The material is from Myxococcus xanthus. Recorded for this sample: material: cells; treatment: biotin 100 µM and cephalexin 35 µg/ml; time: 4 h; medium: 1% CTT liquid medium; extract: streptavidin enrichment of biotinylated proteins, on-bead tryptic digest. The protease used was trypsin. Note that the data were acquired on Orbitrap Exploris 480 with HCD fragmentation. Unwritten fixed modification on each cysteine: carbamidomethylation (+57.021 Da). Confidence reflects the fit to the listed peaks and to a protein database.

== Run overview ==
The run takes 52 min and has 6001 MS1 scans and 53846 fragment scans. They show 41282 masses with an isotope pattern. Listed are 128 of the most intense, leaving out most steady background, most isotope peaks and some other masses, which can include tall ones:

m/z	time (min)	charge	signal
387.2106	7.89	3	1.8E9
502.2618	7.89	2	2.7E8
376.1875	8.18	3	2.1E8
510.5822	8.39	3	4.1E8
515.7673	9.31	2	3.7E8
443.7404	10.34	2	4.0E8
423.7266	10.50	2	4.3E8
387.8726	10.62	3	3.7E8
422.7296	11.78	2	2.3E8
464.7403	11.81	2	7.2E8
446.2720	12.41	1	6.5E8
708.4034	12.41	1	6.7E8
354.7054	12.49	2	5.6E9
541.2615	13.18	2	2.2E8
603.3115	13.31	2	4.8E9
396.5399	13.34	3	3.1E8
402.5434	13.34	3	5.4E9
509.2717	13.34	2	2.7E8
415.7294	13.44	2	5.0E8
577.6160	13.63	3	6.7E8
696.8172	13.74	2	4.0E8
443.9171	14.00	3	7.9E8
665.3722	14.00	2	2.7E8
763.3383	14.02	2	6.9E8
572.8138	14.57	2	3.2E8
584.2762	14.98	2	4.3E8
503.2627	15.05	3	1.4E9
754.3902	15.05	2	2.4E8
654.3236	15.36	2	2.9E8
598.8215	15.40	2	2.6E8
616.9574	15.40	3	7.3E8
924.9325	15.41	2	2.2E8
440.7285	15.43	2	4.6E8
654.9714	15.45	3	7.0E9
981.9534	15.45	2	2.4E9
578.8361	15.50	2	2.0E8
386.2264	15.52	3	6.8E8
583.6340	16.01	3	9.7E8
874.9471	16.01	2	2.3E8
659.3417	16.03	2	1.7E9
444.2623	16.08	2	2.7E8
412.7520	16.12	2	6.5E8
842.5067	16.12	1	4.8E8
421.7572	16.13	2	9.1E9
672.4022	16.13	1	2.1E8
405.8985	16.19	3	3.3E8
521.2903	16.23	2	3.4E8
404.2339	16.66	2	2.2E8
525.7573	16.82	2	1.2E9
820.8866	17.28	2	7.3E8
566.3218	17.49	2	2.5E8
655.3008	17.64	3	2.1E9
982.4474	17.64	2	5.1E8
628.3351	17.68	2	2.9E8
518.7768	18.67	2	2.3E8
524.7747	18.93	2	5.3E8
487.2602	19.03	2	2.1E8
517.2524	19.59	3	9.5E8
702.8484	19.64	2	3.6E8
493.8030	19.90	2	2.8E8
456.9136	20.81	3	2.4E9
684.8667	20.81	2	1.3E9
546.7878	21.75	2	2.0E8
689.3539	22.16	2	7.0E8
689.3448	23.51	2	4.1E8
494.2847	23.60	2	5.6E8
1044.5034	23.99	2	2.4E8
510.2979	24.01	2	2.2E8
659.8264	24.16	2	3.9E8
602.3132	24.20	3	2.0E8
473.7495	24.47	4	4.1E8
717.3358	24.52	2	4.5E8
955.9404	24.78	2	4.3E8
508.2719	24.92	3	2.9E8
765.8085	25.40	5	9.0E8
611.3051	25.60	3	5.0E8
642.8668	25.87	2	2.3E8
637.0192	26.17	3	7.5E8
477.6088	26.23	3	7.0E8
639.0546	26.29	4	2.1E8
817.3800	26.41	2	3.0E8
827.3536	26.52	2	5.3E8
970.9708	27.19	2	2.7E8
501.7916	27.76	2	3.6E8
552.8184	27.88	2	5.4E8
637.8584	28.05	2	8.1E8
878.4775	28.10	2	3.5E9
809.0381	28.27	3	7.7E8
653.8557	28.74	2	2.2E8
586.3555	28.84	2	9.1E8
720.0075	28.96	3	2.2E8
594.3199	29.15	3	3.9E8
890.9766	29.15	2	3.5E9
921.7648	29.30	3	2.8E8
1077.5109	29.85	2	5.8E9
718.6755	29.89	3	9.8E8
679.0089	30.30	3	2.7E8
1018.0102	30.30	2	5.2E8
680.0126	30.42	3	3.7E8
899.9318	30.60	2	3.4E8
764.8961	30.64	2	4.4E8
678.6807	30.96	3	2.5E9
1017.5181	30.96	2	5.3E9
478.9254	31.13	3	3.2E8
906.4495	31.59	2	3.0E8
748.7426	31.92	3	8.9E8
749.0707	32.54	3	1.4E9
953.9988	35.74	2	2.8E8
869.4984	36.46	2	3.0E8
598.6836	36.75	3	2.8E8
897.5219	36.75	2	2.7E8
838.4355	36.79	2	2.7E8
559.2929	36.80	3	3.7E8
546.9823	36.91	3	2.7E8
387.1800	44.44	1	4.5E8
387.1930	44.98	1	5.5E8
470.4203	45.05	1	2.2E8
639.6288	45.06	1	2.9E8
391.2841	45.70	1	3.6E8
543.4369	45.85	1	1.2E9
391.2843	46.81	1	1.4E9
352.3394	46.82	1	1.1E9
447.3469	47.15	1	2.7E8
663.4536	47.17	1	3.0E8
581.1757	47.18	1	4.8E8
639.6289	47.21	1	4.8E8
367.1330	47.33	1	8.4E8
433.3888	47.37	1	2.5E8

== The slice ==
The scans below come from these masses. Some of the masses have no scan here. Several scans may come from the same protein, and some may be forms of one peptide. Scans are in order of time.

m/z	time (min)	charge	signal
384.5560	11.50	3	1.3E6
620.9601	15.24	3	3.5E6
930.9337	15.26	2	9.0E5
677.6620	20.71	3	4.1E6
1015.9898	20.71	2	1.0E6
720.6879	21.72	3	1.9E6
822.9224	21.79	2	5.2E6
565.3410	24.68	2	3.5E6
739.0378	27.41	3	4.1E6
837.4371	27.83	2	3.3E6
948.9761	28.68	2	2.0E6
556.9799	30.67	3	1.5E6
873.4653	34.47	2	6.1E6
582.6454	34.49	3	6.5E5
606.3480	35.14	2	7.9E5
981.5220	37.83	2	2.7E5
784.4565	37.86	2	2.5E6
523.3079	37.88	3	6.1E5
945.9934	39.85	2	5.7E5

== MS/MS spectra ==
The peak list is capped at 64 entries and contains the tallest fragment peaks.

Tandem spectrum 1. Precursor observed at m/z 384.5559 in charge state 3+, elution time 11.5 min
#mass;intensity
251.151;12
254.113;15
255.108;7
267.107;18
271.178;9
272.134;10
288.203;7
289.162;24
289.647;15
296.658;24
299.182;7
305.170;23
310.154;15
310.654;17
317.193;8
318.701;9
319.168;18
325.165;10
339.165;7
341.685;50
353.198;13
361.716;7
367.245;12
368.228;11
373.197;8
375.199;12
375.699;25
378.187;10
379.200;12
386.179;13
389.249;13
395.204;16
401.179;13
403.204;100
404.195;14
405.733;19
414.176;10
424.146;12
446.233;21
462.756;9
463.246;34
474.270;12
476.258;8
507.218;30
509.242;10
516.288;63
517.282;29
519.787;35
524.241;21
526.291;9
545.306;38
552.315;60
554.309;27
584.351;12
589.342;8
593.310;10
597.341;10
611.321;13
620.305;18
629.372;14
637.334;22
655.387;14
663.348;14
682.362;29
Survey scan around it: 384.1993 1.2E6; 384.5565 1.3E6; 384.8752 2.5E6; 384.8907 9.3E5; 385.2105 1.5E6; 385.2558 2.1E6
Best hit: LLDKHVEAAR
Assignment confidence: almost certain
Other contenders: n/a
From: DNA-binding regulatory protein (MXAN_1709, Q1DBL3)
Annotation:
299.182: y3-H2O
317.193: y3
341.685: y6++
405.733: y7++
446.233: y4
463.246: y8++
519.787: y9++
545.306: y5
589.342: b5-H2O
682.362: y6

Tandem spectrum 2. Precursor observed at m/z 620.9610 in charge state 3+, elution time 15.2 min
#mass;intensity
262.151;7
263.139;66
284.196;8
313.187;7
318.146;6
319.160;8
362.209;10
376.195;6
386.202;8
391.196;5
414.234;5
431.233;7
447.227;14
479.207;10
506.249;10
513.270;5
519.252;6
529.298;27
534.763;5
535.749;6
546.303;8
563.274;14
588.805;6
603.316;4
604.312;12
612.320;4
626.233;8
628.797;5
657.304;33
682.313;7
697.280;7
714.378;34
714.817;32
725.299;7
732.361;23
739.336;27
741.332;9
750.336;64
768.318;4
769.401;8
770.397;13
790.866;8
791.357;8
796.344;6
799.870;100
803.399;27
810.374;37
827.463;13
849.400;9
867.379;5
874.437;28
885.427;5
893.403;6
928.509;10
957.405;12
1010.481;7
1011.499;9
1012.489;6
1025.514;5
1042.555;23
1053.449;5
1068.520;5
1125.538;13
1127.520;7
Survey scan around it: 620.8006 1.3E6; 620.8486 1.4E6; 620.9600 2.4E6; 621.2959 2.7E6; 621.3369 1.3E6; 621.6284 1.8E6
Best hit: YVVADGMGGHAAGEVASNR
Assignment confidence: almost certain
Other contenders: n/a
From: Stp1/IreP family PP2C-type Ser/Thr phosphatase (HNV28_02915, A0A4Y6CC28)
Annotation:
263.139: b2
362.209: b3
376.195: y3
447.227: y4
506.249: y10++
534.763: y11++
546.303: y5
563.274: y12++
628.797: y13++
657.304: y14++
714.817: y15++
732.361: y7
741.332: y16-H2O++
750.336: y16++
790.866: y17-H2O++
791.357: y17-NH3++
799.870: y17++
803.399: y8
849.400: y18++
874.437: y9
1011.499: y10
1068.520: y11
1125.538: y12

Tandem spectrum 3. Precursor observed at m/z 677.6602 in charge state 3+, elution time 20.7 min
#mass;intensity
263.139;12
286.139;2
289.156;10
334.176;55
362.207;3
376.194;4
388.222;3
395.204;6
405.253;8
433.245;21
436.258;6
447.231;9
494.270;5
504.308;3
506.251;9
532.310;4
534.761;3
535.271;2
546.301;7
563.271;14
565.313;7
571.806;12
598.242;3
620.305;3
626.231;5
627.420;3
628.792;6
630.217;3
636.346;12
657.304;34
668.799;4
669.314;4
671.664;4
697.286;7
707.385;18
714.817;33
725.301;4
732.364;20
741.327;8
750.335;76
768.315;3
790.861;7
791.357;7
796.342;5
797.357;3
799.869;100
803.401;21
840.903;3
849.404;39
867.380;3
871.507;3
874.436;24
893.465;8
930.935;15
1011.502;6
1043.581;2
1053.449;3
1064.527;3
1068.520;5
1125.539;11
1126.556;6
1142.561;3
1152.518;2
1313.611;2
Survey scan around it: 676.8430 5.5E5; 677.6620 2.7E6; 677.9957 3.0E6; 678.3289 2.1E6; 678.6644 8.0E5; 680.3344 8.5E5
Relative to scan 2, the neutral mass is about 170.10 Da heavier. Shared peaks include scan 2's y12, y12++, y13++, y14++, y15++, y16++, y17++ and y18++. Moved by the same mass: scan 2's b2 to 433.245 (b4 here), b3 to 532.310 (b5 here).
Best hit: GLYVVADGMGGHAAGEVASNR
Assignment confidence: almost certain
Other contenders: n/a
From: Stp1/IreP family PP2C-type Ser/Thr phosphatase (HNV28_02915, A0A4Y6CC28)
Annotation:
263.139: int YV
286.139: int VAD
334.176: b3
362.207: int YVV
376.194: y3
405.253: a4
433.245: b4
447.231: y4
506.251: y10++
532.310: b5
534.761: y11++
546.301: y5
563.271: y12++
628.792: y13++
657.304: y14++
671.664: parent-H2O+++
714.817: y15++
732.364: y7
741.327: y16-H2O++
750.335: y16++
790.861: y17-H2O++
791.357: y17-NH3++
799.869: y17++
803.401: y8
849.404: y18++
874.436: y9
930.935: y19++
1011.502: y10
1068.520: y11
1125.539: y12
1313.611: y14

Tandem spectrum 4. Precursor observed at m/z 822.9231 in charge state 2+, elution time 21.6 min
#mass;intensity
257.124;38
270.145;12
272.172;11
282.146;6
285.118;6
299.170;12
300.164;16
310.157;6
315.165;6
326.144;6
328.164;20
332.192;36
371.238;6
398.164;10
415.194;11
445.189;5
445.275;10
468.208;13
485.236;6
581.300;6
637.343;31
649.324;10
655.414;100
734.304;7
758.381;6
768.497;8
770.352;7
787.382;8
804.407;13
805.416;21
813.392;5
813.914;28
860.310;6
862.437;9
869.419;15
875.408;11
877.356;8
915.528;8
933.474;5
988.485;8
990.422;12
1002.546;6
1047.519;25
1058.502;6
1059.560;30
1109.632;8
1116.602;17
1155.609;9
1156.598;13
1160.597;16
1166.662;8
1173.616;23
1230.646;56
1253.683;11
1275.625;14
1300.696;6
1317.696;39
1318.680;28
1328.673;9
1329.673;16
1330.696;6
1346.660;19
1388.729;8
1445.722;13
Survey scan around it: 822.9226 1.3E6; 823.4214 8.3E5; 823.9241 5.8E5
Best hit: QAVADINANVYDVPR
Assignment confidence: almost certain
Other contenders: n/a
From: Acetyltransferase, GNAT family (MXAN_4161, Q1D4T7)
Annotation:
272.172: y2
282.146: b3-NH3
299.170: b3
371.238: y3
468.208: b5-NH3
485.236: b5
649.324: y5
813.914: parent-H2O++
862.437: y7
933.474: y8
1047.519: y9
1160.597: y10
1275.625: y11
1346.660: y12
1445.722: y13

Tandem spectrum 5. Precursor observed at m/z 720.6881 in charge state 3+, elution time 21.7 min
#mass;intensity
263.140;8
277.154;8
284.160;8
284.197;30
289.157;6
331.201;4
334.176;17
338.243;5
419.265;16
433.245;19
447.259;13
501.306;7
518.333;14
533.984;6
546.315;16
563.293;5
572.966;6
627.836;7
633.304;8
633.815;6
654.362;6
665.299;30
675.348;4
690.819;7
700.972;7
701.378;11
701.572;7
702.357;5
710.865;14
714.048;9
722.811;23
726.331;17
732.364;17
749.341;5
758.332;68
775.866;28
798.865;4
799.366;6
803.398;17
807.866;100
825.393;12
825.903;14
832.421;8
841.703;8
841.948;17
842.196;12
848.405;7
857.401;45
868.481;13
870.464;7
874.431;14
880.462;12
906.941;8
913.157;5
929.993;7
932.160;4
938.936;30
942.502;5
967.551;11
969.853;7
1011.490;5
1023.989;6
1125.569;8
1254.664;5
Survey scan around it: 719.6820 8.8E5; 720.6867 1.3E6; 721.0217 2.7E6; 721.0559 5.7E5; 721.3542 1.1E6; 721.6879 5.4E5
Relative to scan 3, the neutral mass is about 129.08 Da heavier. Shared peaks include scan 3's y7, y8, y9 and y10.
Best hit: LGLYVVADGM[Oxidation]GGHAAGEVASNR
Assignment confidence: almost certain
Other contenders: n/a
From: Stp1/IreP family PP2C-type Ser/Thr phosphatase (HNV28_02915, A0A4Y6CC28)
Annotation:
263.140: int YV
277.154: int LY
284.197: b3
289.157: y2
334.176: int GLY
419.265: a4
433.245: int GLYV
447.259: b4
633.304: y14-CH4SO++
665.299: y14++
675.348: y6
690.819: y15-CH4SO++
722.811: y15++
726.331: y16-CH4SO++
732.364: y7
749.341: y16-H2O++
758.332: y16++
775.866: y17-CH4SO++
798.865: b17-H2O++
799.366: y17-NH3++
803.398: y8
807.866: y17++
848.405: b18-H2O++
857.401: b18++
870.464: b9-H2O
874.431: y9
938.936: y19++
1011.490: y10
1023.989: y21++

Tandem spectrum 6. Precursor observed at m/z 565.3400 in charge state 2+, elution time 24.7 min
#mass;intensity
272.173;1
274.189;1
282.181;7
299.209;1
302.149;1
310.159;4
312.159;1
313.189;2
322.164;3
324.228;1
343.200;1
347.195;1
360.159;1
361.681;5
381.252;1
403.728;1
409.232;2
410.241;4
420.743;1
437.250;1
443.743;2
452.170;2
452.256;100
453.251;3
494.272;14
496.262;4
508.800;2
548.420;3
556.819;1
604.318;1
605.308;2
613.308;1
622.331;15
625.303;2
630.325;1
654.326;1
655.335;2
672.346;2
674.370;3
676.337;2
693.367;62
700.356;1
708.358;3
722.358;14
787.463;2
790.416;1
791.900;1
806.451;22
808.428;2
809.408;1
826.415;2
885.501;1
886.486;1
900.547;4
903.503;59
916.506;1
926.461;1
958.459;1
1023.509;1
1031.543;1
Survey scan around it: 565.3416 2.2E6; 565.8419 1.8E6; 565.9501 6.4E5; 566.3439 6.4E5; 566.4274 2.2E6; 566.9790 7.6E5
Best hit: LLPLAQGYVR
Assignment confidence: almost certain
Other contenders: n/a
From: DUF4081 domain-containing protein (BHS09_06300, A0AAE6FWY1)
Annotation:
274.189: y2
282.181: int PLA
313.189: int LAQ
324.228: b3
403.728: y7++
410.241: int PLAQ
437.250: y3
443.743: y8-NH3++
452.256: y8++
494.272: y4
508.800: y9++
605.308: y5-NH3
622.331: y5
630.325: int PLAQGY
676.337: y6-NH3
693.367: y6
806.451: y7
903.503: y8

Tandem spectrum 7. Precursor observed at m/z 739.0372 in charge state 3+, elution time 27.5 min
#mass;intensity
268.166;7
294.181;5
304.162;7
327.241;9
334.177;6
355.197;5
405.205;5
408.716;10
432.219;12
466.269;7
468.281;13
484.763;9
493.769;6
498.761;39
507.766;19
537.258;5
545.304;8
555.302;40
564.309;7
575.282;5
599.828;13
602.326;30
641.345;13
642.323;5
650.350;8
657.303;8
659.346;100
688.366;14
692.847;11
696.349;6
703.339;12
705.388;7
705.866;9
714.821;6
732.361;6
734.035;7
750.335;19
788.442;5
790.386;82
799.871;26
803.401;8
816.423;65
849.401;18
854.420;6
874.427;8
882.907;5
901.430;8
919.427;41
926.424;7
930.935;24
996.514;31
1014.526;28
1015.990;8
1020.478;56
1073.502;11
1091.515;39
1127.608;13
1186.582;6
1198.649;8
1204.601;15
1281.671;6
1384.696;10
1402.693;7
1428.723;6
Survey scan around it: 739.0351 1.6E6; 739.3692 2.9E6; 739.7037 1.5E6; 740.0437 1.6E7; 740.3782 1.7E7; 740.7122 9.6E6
Relative to scan 3, the neutral mass is about 184.13 Da heavier. The peaks in common include scan 3's y8, y9, y14++, y15++, y16++, y17++, y18++ and y19++.
Best hit: ALGLYVVADGMGGHAAGEVASNR
Assignment confidence: highly likely
Other contenders: n/a
From: Stp1/IreP family PP2C-type Ser/Thr phosphatase (HNV28_02915, A0A4Y6CC28)
Annotation:
657.303: y14++
714.821: y15++
732.361: y7
750.335: y16++
799.871: y17++
803.401: y8
849.401: y18++
874.427: y9
930.935: y19++
1015.990: y21++
1186.582: b13-H2O
1204.601: b13

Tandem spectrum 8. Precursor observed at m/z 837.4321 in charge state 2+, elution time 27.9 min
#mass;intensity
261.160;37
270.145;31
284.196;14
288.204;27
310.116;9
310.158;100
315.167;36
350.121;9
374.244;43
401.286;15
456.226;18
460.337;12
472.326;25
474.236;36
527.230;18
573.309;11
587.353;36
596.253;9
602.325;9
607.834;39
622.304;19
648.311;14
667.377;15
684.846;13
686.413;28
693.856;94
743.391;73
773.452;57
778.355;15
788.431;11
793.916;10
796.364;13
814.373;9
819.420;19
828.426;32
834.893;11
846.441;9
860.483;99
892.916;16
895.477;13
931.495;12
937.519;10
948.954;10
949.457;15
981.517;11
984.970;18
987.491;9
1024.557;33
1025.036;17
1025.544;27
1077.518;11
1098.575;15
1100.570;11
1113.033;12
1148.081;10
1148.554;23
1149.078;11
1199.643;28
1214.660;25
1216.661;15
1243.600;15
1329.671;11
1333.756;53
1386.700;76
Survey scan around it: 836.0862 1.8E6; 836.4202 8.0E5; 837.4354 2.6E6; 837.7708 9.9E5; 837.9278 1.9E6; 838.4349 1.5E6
Best hit: STVGDK[Biotin]SSVDALLR
Assignment confidence: highly likely
Other contenders: n/a
From: DUF4081 domain-containing protein (BHS09_06300, A0AAE6FWY1)
Annotation:
270.145: b3-H2O
288.204: y2
401.286: y3
472.326: y4
527.230: int GDK[Biotin]
587.353: y5
607.834: y9++
684.846: y11-H2O++
686.413: y6
693.856: y11++
743.391: y12++
773.452: y7
793.916: y13++
796.364: b6-H2O
814.373: b6
828.426: parent-H2O++
860.483: y8
1214.660: y9
1329.671: y10
1386.700: y11

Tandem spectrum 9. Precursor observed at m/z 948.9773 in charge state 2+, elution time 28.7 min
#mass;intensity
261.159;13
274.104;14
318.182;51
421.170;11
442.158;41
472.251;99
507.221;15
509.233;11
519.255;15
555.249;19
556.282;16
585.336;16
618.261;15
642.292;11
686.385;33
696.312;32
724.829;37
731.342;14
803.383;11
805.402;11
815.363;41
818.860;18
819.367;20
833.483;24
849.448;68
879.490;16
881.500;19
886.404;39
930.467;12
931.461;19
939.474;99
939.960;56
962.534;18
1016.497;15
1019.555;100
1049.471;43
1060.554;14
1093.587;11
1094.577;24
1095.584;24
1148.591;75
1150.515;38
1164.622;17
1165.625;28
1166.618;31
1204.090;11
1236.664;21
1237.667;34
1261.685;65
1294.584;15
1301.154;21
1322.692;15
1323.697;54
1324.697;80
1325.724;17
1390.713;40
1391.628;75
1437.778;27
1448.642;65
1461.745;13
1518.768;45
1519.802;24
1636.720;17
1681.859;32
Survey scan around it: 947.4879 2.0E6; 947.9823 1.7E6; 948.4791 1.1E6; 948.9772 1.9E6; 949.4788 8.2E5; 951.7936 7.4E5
Best hit: SQYGAELEGLYTLPAER
Assignment confidence: highly likely
Other contenders: n/a
From: DUF4081 domain-containing protein (BHS09_06300, A0AAE6FWY1)
Annotation:
421.170: int YGAE
472.251: y4
507.221: b5
585.336: y5
686.385: y6
731.342: b7-H2O
849.448: y7
939.960: parent-H2O++
962.534: y8
1019.555: y9
1148.591: y10
1261.685: y11
1294.584: b12-H2O
1390.713: y12
1461.745: y13
1518.768: y14
1681.859: y15

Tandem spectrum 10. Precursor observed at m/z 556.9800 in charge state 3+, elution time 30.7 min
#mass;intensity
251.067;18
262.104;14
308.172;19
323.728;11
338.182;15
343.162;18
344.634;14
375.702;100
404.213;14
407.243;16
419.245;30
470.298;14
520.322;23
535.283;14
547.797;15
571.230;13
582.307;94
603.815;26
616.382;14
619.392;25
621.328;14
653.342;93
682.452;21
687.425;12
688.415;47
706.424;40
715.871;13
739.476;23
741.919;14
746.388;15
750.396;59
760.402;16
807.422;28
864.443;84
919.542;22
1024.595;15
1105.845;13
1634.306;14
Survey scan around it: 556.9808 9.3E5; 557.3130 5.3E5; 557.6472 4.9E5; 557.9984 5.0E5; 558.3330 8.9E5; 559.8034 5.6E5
Best hit: VLGHLVSVGGPAYLMR
Assignment confidence: almost certain
Other contenders: n/a
From: Replicative DNA helicase (dnaB, A0A7Y4IJ84)
Annotation:
308.172: int LGH
375.702: y6++
404.213: y7++
407.243: b4
419.245: y3
520.322: b5
582.307: y4
619.392: b6
653.342: y5
688.415: b7-H2O
706.424: b7
750.396: y6
807.422: y7
864.443: y8
919.542: b10

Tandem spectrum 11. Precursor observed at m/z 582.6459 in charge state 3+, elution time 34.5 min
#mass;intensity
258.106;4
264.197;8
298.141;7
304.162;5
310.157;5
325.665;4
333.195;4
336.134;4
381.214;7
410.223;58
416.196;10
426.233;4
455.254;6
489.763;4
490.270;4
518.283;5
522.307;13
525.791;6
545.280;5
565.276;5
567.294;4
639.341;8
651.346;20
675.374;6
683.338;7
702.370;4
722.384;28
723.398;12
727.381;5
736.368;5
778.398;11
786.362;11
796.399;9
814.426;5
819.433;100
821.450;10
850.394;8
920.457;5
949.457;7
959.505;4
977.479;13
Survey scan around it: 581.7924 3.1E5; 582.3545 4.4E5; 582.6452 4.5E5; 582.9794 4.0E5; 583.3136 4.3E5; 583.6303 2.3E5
Best hit: TQWPTLSLPAETFVR
Assignment confidence: highly likely
Other contenders: n/a
From: DNA-binding regulatory protein (MXAN_1709, Q1DBL3)
Annotation:
298.141: int PAE
410.223: y7++
416.196: b3
522.307: y4
651.346: y5
722.384: y6
727.381: b6
796.399: b7-H2O
814.426: y14-NH3++
819.433: y7

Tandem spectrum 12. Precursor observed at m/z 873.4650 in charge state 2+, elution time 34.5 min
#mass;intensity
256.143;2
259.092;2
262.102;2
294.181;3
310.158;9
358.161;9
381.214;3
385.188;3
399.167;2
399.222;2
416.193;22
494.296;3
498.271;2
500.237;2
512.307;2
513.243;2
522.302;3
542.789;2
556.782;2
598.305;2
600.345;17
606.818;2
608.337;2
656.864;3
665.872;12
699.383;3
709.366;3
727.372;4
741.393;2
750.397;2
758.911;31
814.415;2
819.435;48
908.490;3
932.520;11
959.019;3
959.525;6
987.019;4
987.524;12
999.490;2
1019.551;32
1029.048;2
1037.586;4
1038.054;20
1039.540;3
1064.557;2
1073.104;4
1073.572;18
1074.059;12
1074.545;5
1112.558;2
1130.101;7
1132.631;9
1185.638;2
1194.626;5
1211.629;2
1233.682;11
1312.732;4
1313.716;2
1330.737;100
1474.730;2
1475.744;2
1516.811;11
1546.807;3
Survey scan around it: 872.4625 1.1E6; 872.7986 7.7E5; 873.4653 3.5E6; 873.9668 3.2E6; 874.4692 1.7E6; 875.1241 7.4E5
The same neutral mass as scan 11, in a different charge state and at about the same time. Shared peaks include scan 11's b3, b6, y4 and y7.
Best hit: TQWPTLSLPAETFVR
Assignment confidence: almost certain
Other contenders: n/a
From: DNA-binding regulatory protein (MXAN_1709, Q1DBL3)
Annotation:
385.188: int WPT
399.167: b3-NH3
399.222: int PTLS
416.193: b3
498.271: int WPTL
512.307: int PTLSL
513.243: b4
522.302: y4
608.337: y11-H2O++
656.864: y12-H2O++
665.872: y12++
699.383: a6
709.366: b6-H2O
727.372: b6
750.397: y13-NH3++
758.911: y13++
814.415: b7
819.435: y7
932.520: y8
1019.551: y9
1132.631: y10
1233.682: y11
1312.732: y12-H2O
1313.716: y12-NH3
1330.737: y12
1516.811: y13

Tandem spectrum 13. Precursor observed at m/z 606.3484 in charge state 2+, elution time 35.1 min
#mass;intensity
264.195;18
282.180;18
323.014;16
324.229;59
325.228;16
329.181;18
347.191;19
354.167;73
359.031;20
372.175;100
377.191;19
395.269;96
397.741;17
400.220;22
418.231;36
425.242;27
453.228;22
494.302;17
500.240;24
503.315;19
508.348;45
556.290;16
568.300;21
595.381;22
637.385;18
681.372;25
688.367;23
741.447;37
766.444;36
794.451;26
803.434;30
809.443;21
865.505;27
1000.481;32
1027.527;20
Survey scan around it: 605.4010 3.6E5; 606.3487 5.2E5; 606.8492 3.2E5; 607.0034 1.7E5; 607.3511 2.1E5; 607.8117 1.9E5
Best hit: ELEVPIIALSQ
Assignment confidence: almost certain
Other contenders: n/a
From: Replicative DNA helicase (dnaB, A0A7Y4IJ84)
Annotation:
324.229: int PII
329.181: y3-H2O
347.191: y3
354.167: b3-H2O
372.175: b3
400.220: y4-H2O
418.231: y4
453.228: b4-H2O
508.348: int PIIAL
568.300: b5
595.381: int PIIALS
681.372: b6
741.447: y7
794.451: b7
865.505: b8

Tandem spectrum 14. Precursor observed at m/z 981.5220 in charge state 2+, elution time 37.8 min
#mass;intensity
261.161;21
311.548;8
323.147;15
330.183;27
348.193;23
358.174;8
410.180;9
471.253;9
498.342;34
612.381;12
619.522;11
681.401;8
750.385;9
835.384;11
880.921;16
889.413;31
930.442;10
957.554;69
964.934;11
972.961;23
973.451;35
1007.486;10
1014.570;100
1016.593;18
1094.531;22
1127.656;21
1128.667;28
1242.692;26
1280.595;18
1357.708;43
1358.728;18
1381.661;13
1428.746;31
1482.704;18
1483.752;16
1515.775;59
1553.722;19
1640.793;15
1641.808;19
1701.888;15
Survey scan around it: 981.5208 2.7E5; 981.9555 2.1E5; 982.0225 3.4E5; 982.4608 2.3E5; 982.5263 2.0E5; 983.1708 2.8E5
Best hit: LFSVSADDLGPFTNPLLR
Assignment confidence: almost certain
Other contenders: n/a
From: DUF4081 domain-containing protein (BHS09_06300, A0AAE6FWY1)
Annotation:
261.161: b2
330.183: b3-H2O
348.193: b3
498.342: y4
612.381: y5
835.384: b8
930.442: b9-H2O
957.554: y8
1014.570: y9
1127.656: y10
1128.667: y10 isotope
1242.692: y11
1357.708: y12
1428.746: y13
1515.775: y14
1701.888: y16
Looks chimeric with: NAHSATTWSGQYVGGAEAR, 2+, precursor 981.96. Ions: b3 323.147, b4 410.180, y10 1007.486, y12 1280.595, y14 1482.704

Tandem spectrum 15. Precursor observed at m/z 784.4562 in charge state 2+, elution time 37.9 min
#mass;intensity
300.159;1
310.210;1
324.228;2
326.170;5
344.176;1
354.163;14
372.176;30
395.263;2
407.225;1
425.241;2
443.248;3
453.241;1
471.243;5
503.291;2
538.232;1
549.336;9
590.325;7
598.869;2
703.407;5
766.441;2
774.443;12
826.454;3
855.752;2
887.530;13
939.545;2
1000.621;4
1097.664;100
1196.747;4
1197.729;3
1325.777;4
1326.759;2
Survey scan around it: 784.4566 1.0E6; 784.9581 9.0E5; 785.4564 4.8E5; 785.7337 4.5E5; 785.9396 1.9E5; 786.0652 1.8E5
Relative to scan 13, this peptide measures about 356.22 Da heavier. The peaks in common include scan 13's b3. Shifted by that mass: that scan's y3 to 703.407 (y6 here), y4 to 774.443 (y7 here), y7 to 1097.664 (y10 here).
Best hit: ELEVPIIALSQLSR
Assignment confidence: almost certain
Other contenders: n/a
From: Replicative DNA helicase (dnaB, A0A7Y4IJ84)
Annotation:
310.210: int VPI
324.228: int PII
326.170: int EVP
354.163: b3-H2O
372.176: b3
395.263: int PIIA
443.248: a4
471.243: b4
503.291: y4
549.336: y10++
590.325: y5
598.869: y11++
703.407: y6
774.443: y7
887.530: y8
1000.621: y9
1097.664: y10
1325.777: y12

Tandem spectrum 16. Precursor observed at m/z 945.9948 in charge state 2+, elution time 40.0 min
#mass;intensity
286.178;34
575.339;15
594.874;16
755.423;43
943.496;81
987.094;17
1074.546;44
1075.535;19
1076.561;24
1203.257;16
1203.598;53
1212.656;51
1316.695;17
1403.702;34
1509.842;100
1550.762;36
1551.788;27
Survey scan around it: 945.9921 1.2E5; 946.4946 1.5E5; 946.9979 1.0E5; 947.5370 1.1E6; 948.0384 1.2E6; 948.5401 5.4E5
Best hit: AVGIFSLEMPADQLLMR
Assignment confidence: highly likely
Other contenders: n/a
From: Replicative DNA helicase (dnaB, A0A7Y4IJ84)
Annotation:
943.496: y8
1074.546: y9
1203.598: y10
1316.695: y11
1403.702: y12
1550.762: y13

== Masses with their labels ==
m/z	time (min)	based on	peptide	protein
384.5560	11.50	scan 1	LLDKHVEAAR	DNA-binding regulatory protein (Q1DBL3)
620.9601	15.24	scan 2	YVVADGMGGHAAGEVASNR	Stp1/IreP family PP2C-type Ser/Thr phosphatase (A0A4Y6CC28)
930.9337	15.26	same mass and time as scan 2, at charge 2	YVVADGMGGHAAGEVASNR	Stp1/IreP family PP2C-type Ser/Thr phosphatase (A0A4Y6CC28)
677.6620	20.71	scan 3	GLYVVADGMGGHAAGEVASNR	Stp1/IreP family PP2C-type Ser/Thr phosphatase (A0A4Y6CC28)
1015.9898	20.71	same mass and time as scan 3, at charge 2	GLYVVADGMGGHAAGEVASNR	Stp1/IreP family PP2C-type Ser/Thr phosphatase (A0A4Y6CC28)
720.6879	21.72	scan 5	LGLYVVADGM[Oxidation]GGHAAGEVASNR	Stp1/IreP family PP2C-type Ser/Thr phosphatase (A0A4Y6CC28)
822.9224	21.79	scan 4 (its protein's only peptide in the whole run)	QAVADINANVYDVPR	Acetyltransferase, GNAT family (Q1D4T7) (rests on one peptide)
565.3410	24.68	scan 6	LLPLAQGYVR	DUF4081 domain-containing protein (A0AAE6FWY1)
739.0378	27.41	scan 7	ALGLYVVADGMGGHAAGEVASNR	Stp1/IreP family PP2C-type Ser/Thr phosphatase (A0A4Y6CC28)
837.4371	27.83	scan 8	STVGDK[Biotin]SSVDALLR	DUF4081 domain-containing protein (A0AAE6FWY1)
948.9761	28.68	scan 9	SQYGAELEGLYTLPAER	DUF4081 domain-containing protein (A0AAE6FWY1)
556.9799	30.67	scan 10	VLGHLVSVGGPAYLMR	dnaB
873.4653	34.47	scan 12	TQWPTLSLPAETFVR	DNA-binding regulatory protein (Q1DBL3)
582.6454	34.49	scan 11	TQWPTLSLPAETFVR	DNA-binding regulatory protein (Q1DBL3)
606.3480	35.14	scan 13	ELEVPIIALSQ	dnaB
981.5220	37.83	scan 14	LFSVSADDLGPFTNPLLR	DUF4081 domain-containing protein (A0AAE6FWY1)
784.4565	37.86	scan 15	ELEVPIIALSQLSR	dnaB
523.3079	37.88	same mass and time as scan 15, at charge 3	ELEVPIIALSQLSR	dnaB
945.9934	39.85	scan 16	AVGIFSLEMPADQLLMR	dnaB

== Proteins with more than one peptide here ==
- Scans 1, 11 and 12: 2 peptides of DNA-binding regulatory protein (MXAN_1709, Q1DBL3). These scans cover residues 35-59 of its 297 residues.
- Scans 2, 3, 5 and 7: 4 peptides of Stp1/IreP family PP2C-type Ser/Thr phosphatase (HNV28_02915, A0A4Y6CC28). These scans cover residues 32-54 of its 427 residues.
- Scans 6, 8, 9 and 14: 4 peptides of DUF4081 domain-containing protein (BHS09_06300, A0AAE6FWY1). These scans cover residues 96-109, 124-141, 151-160 and 207-223 of its 278 residues.
- Scans 10, 13, 15 and 16: 4 peptides of Replicative DNA helicase (dnaB, A0A7Y4IJ84). These scans cover residues 79-94, 237-253 and 355-368 of its 456 residues.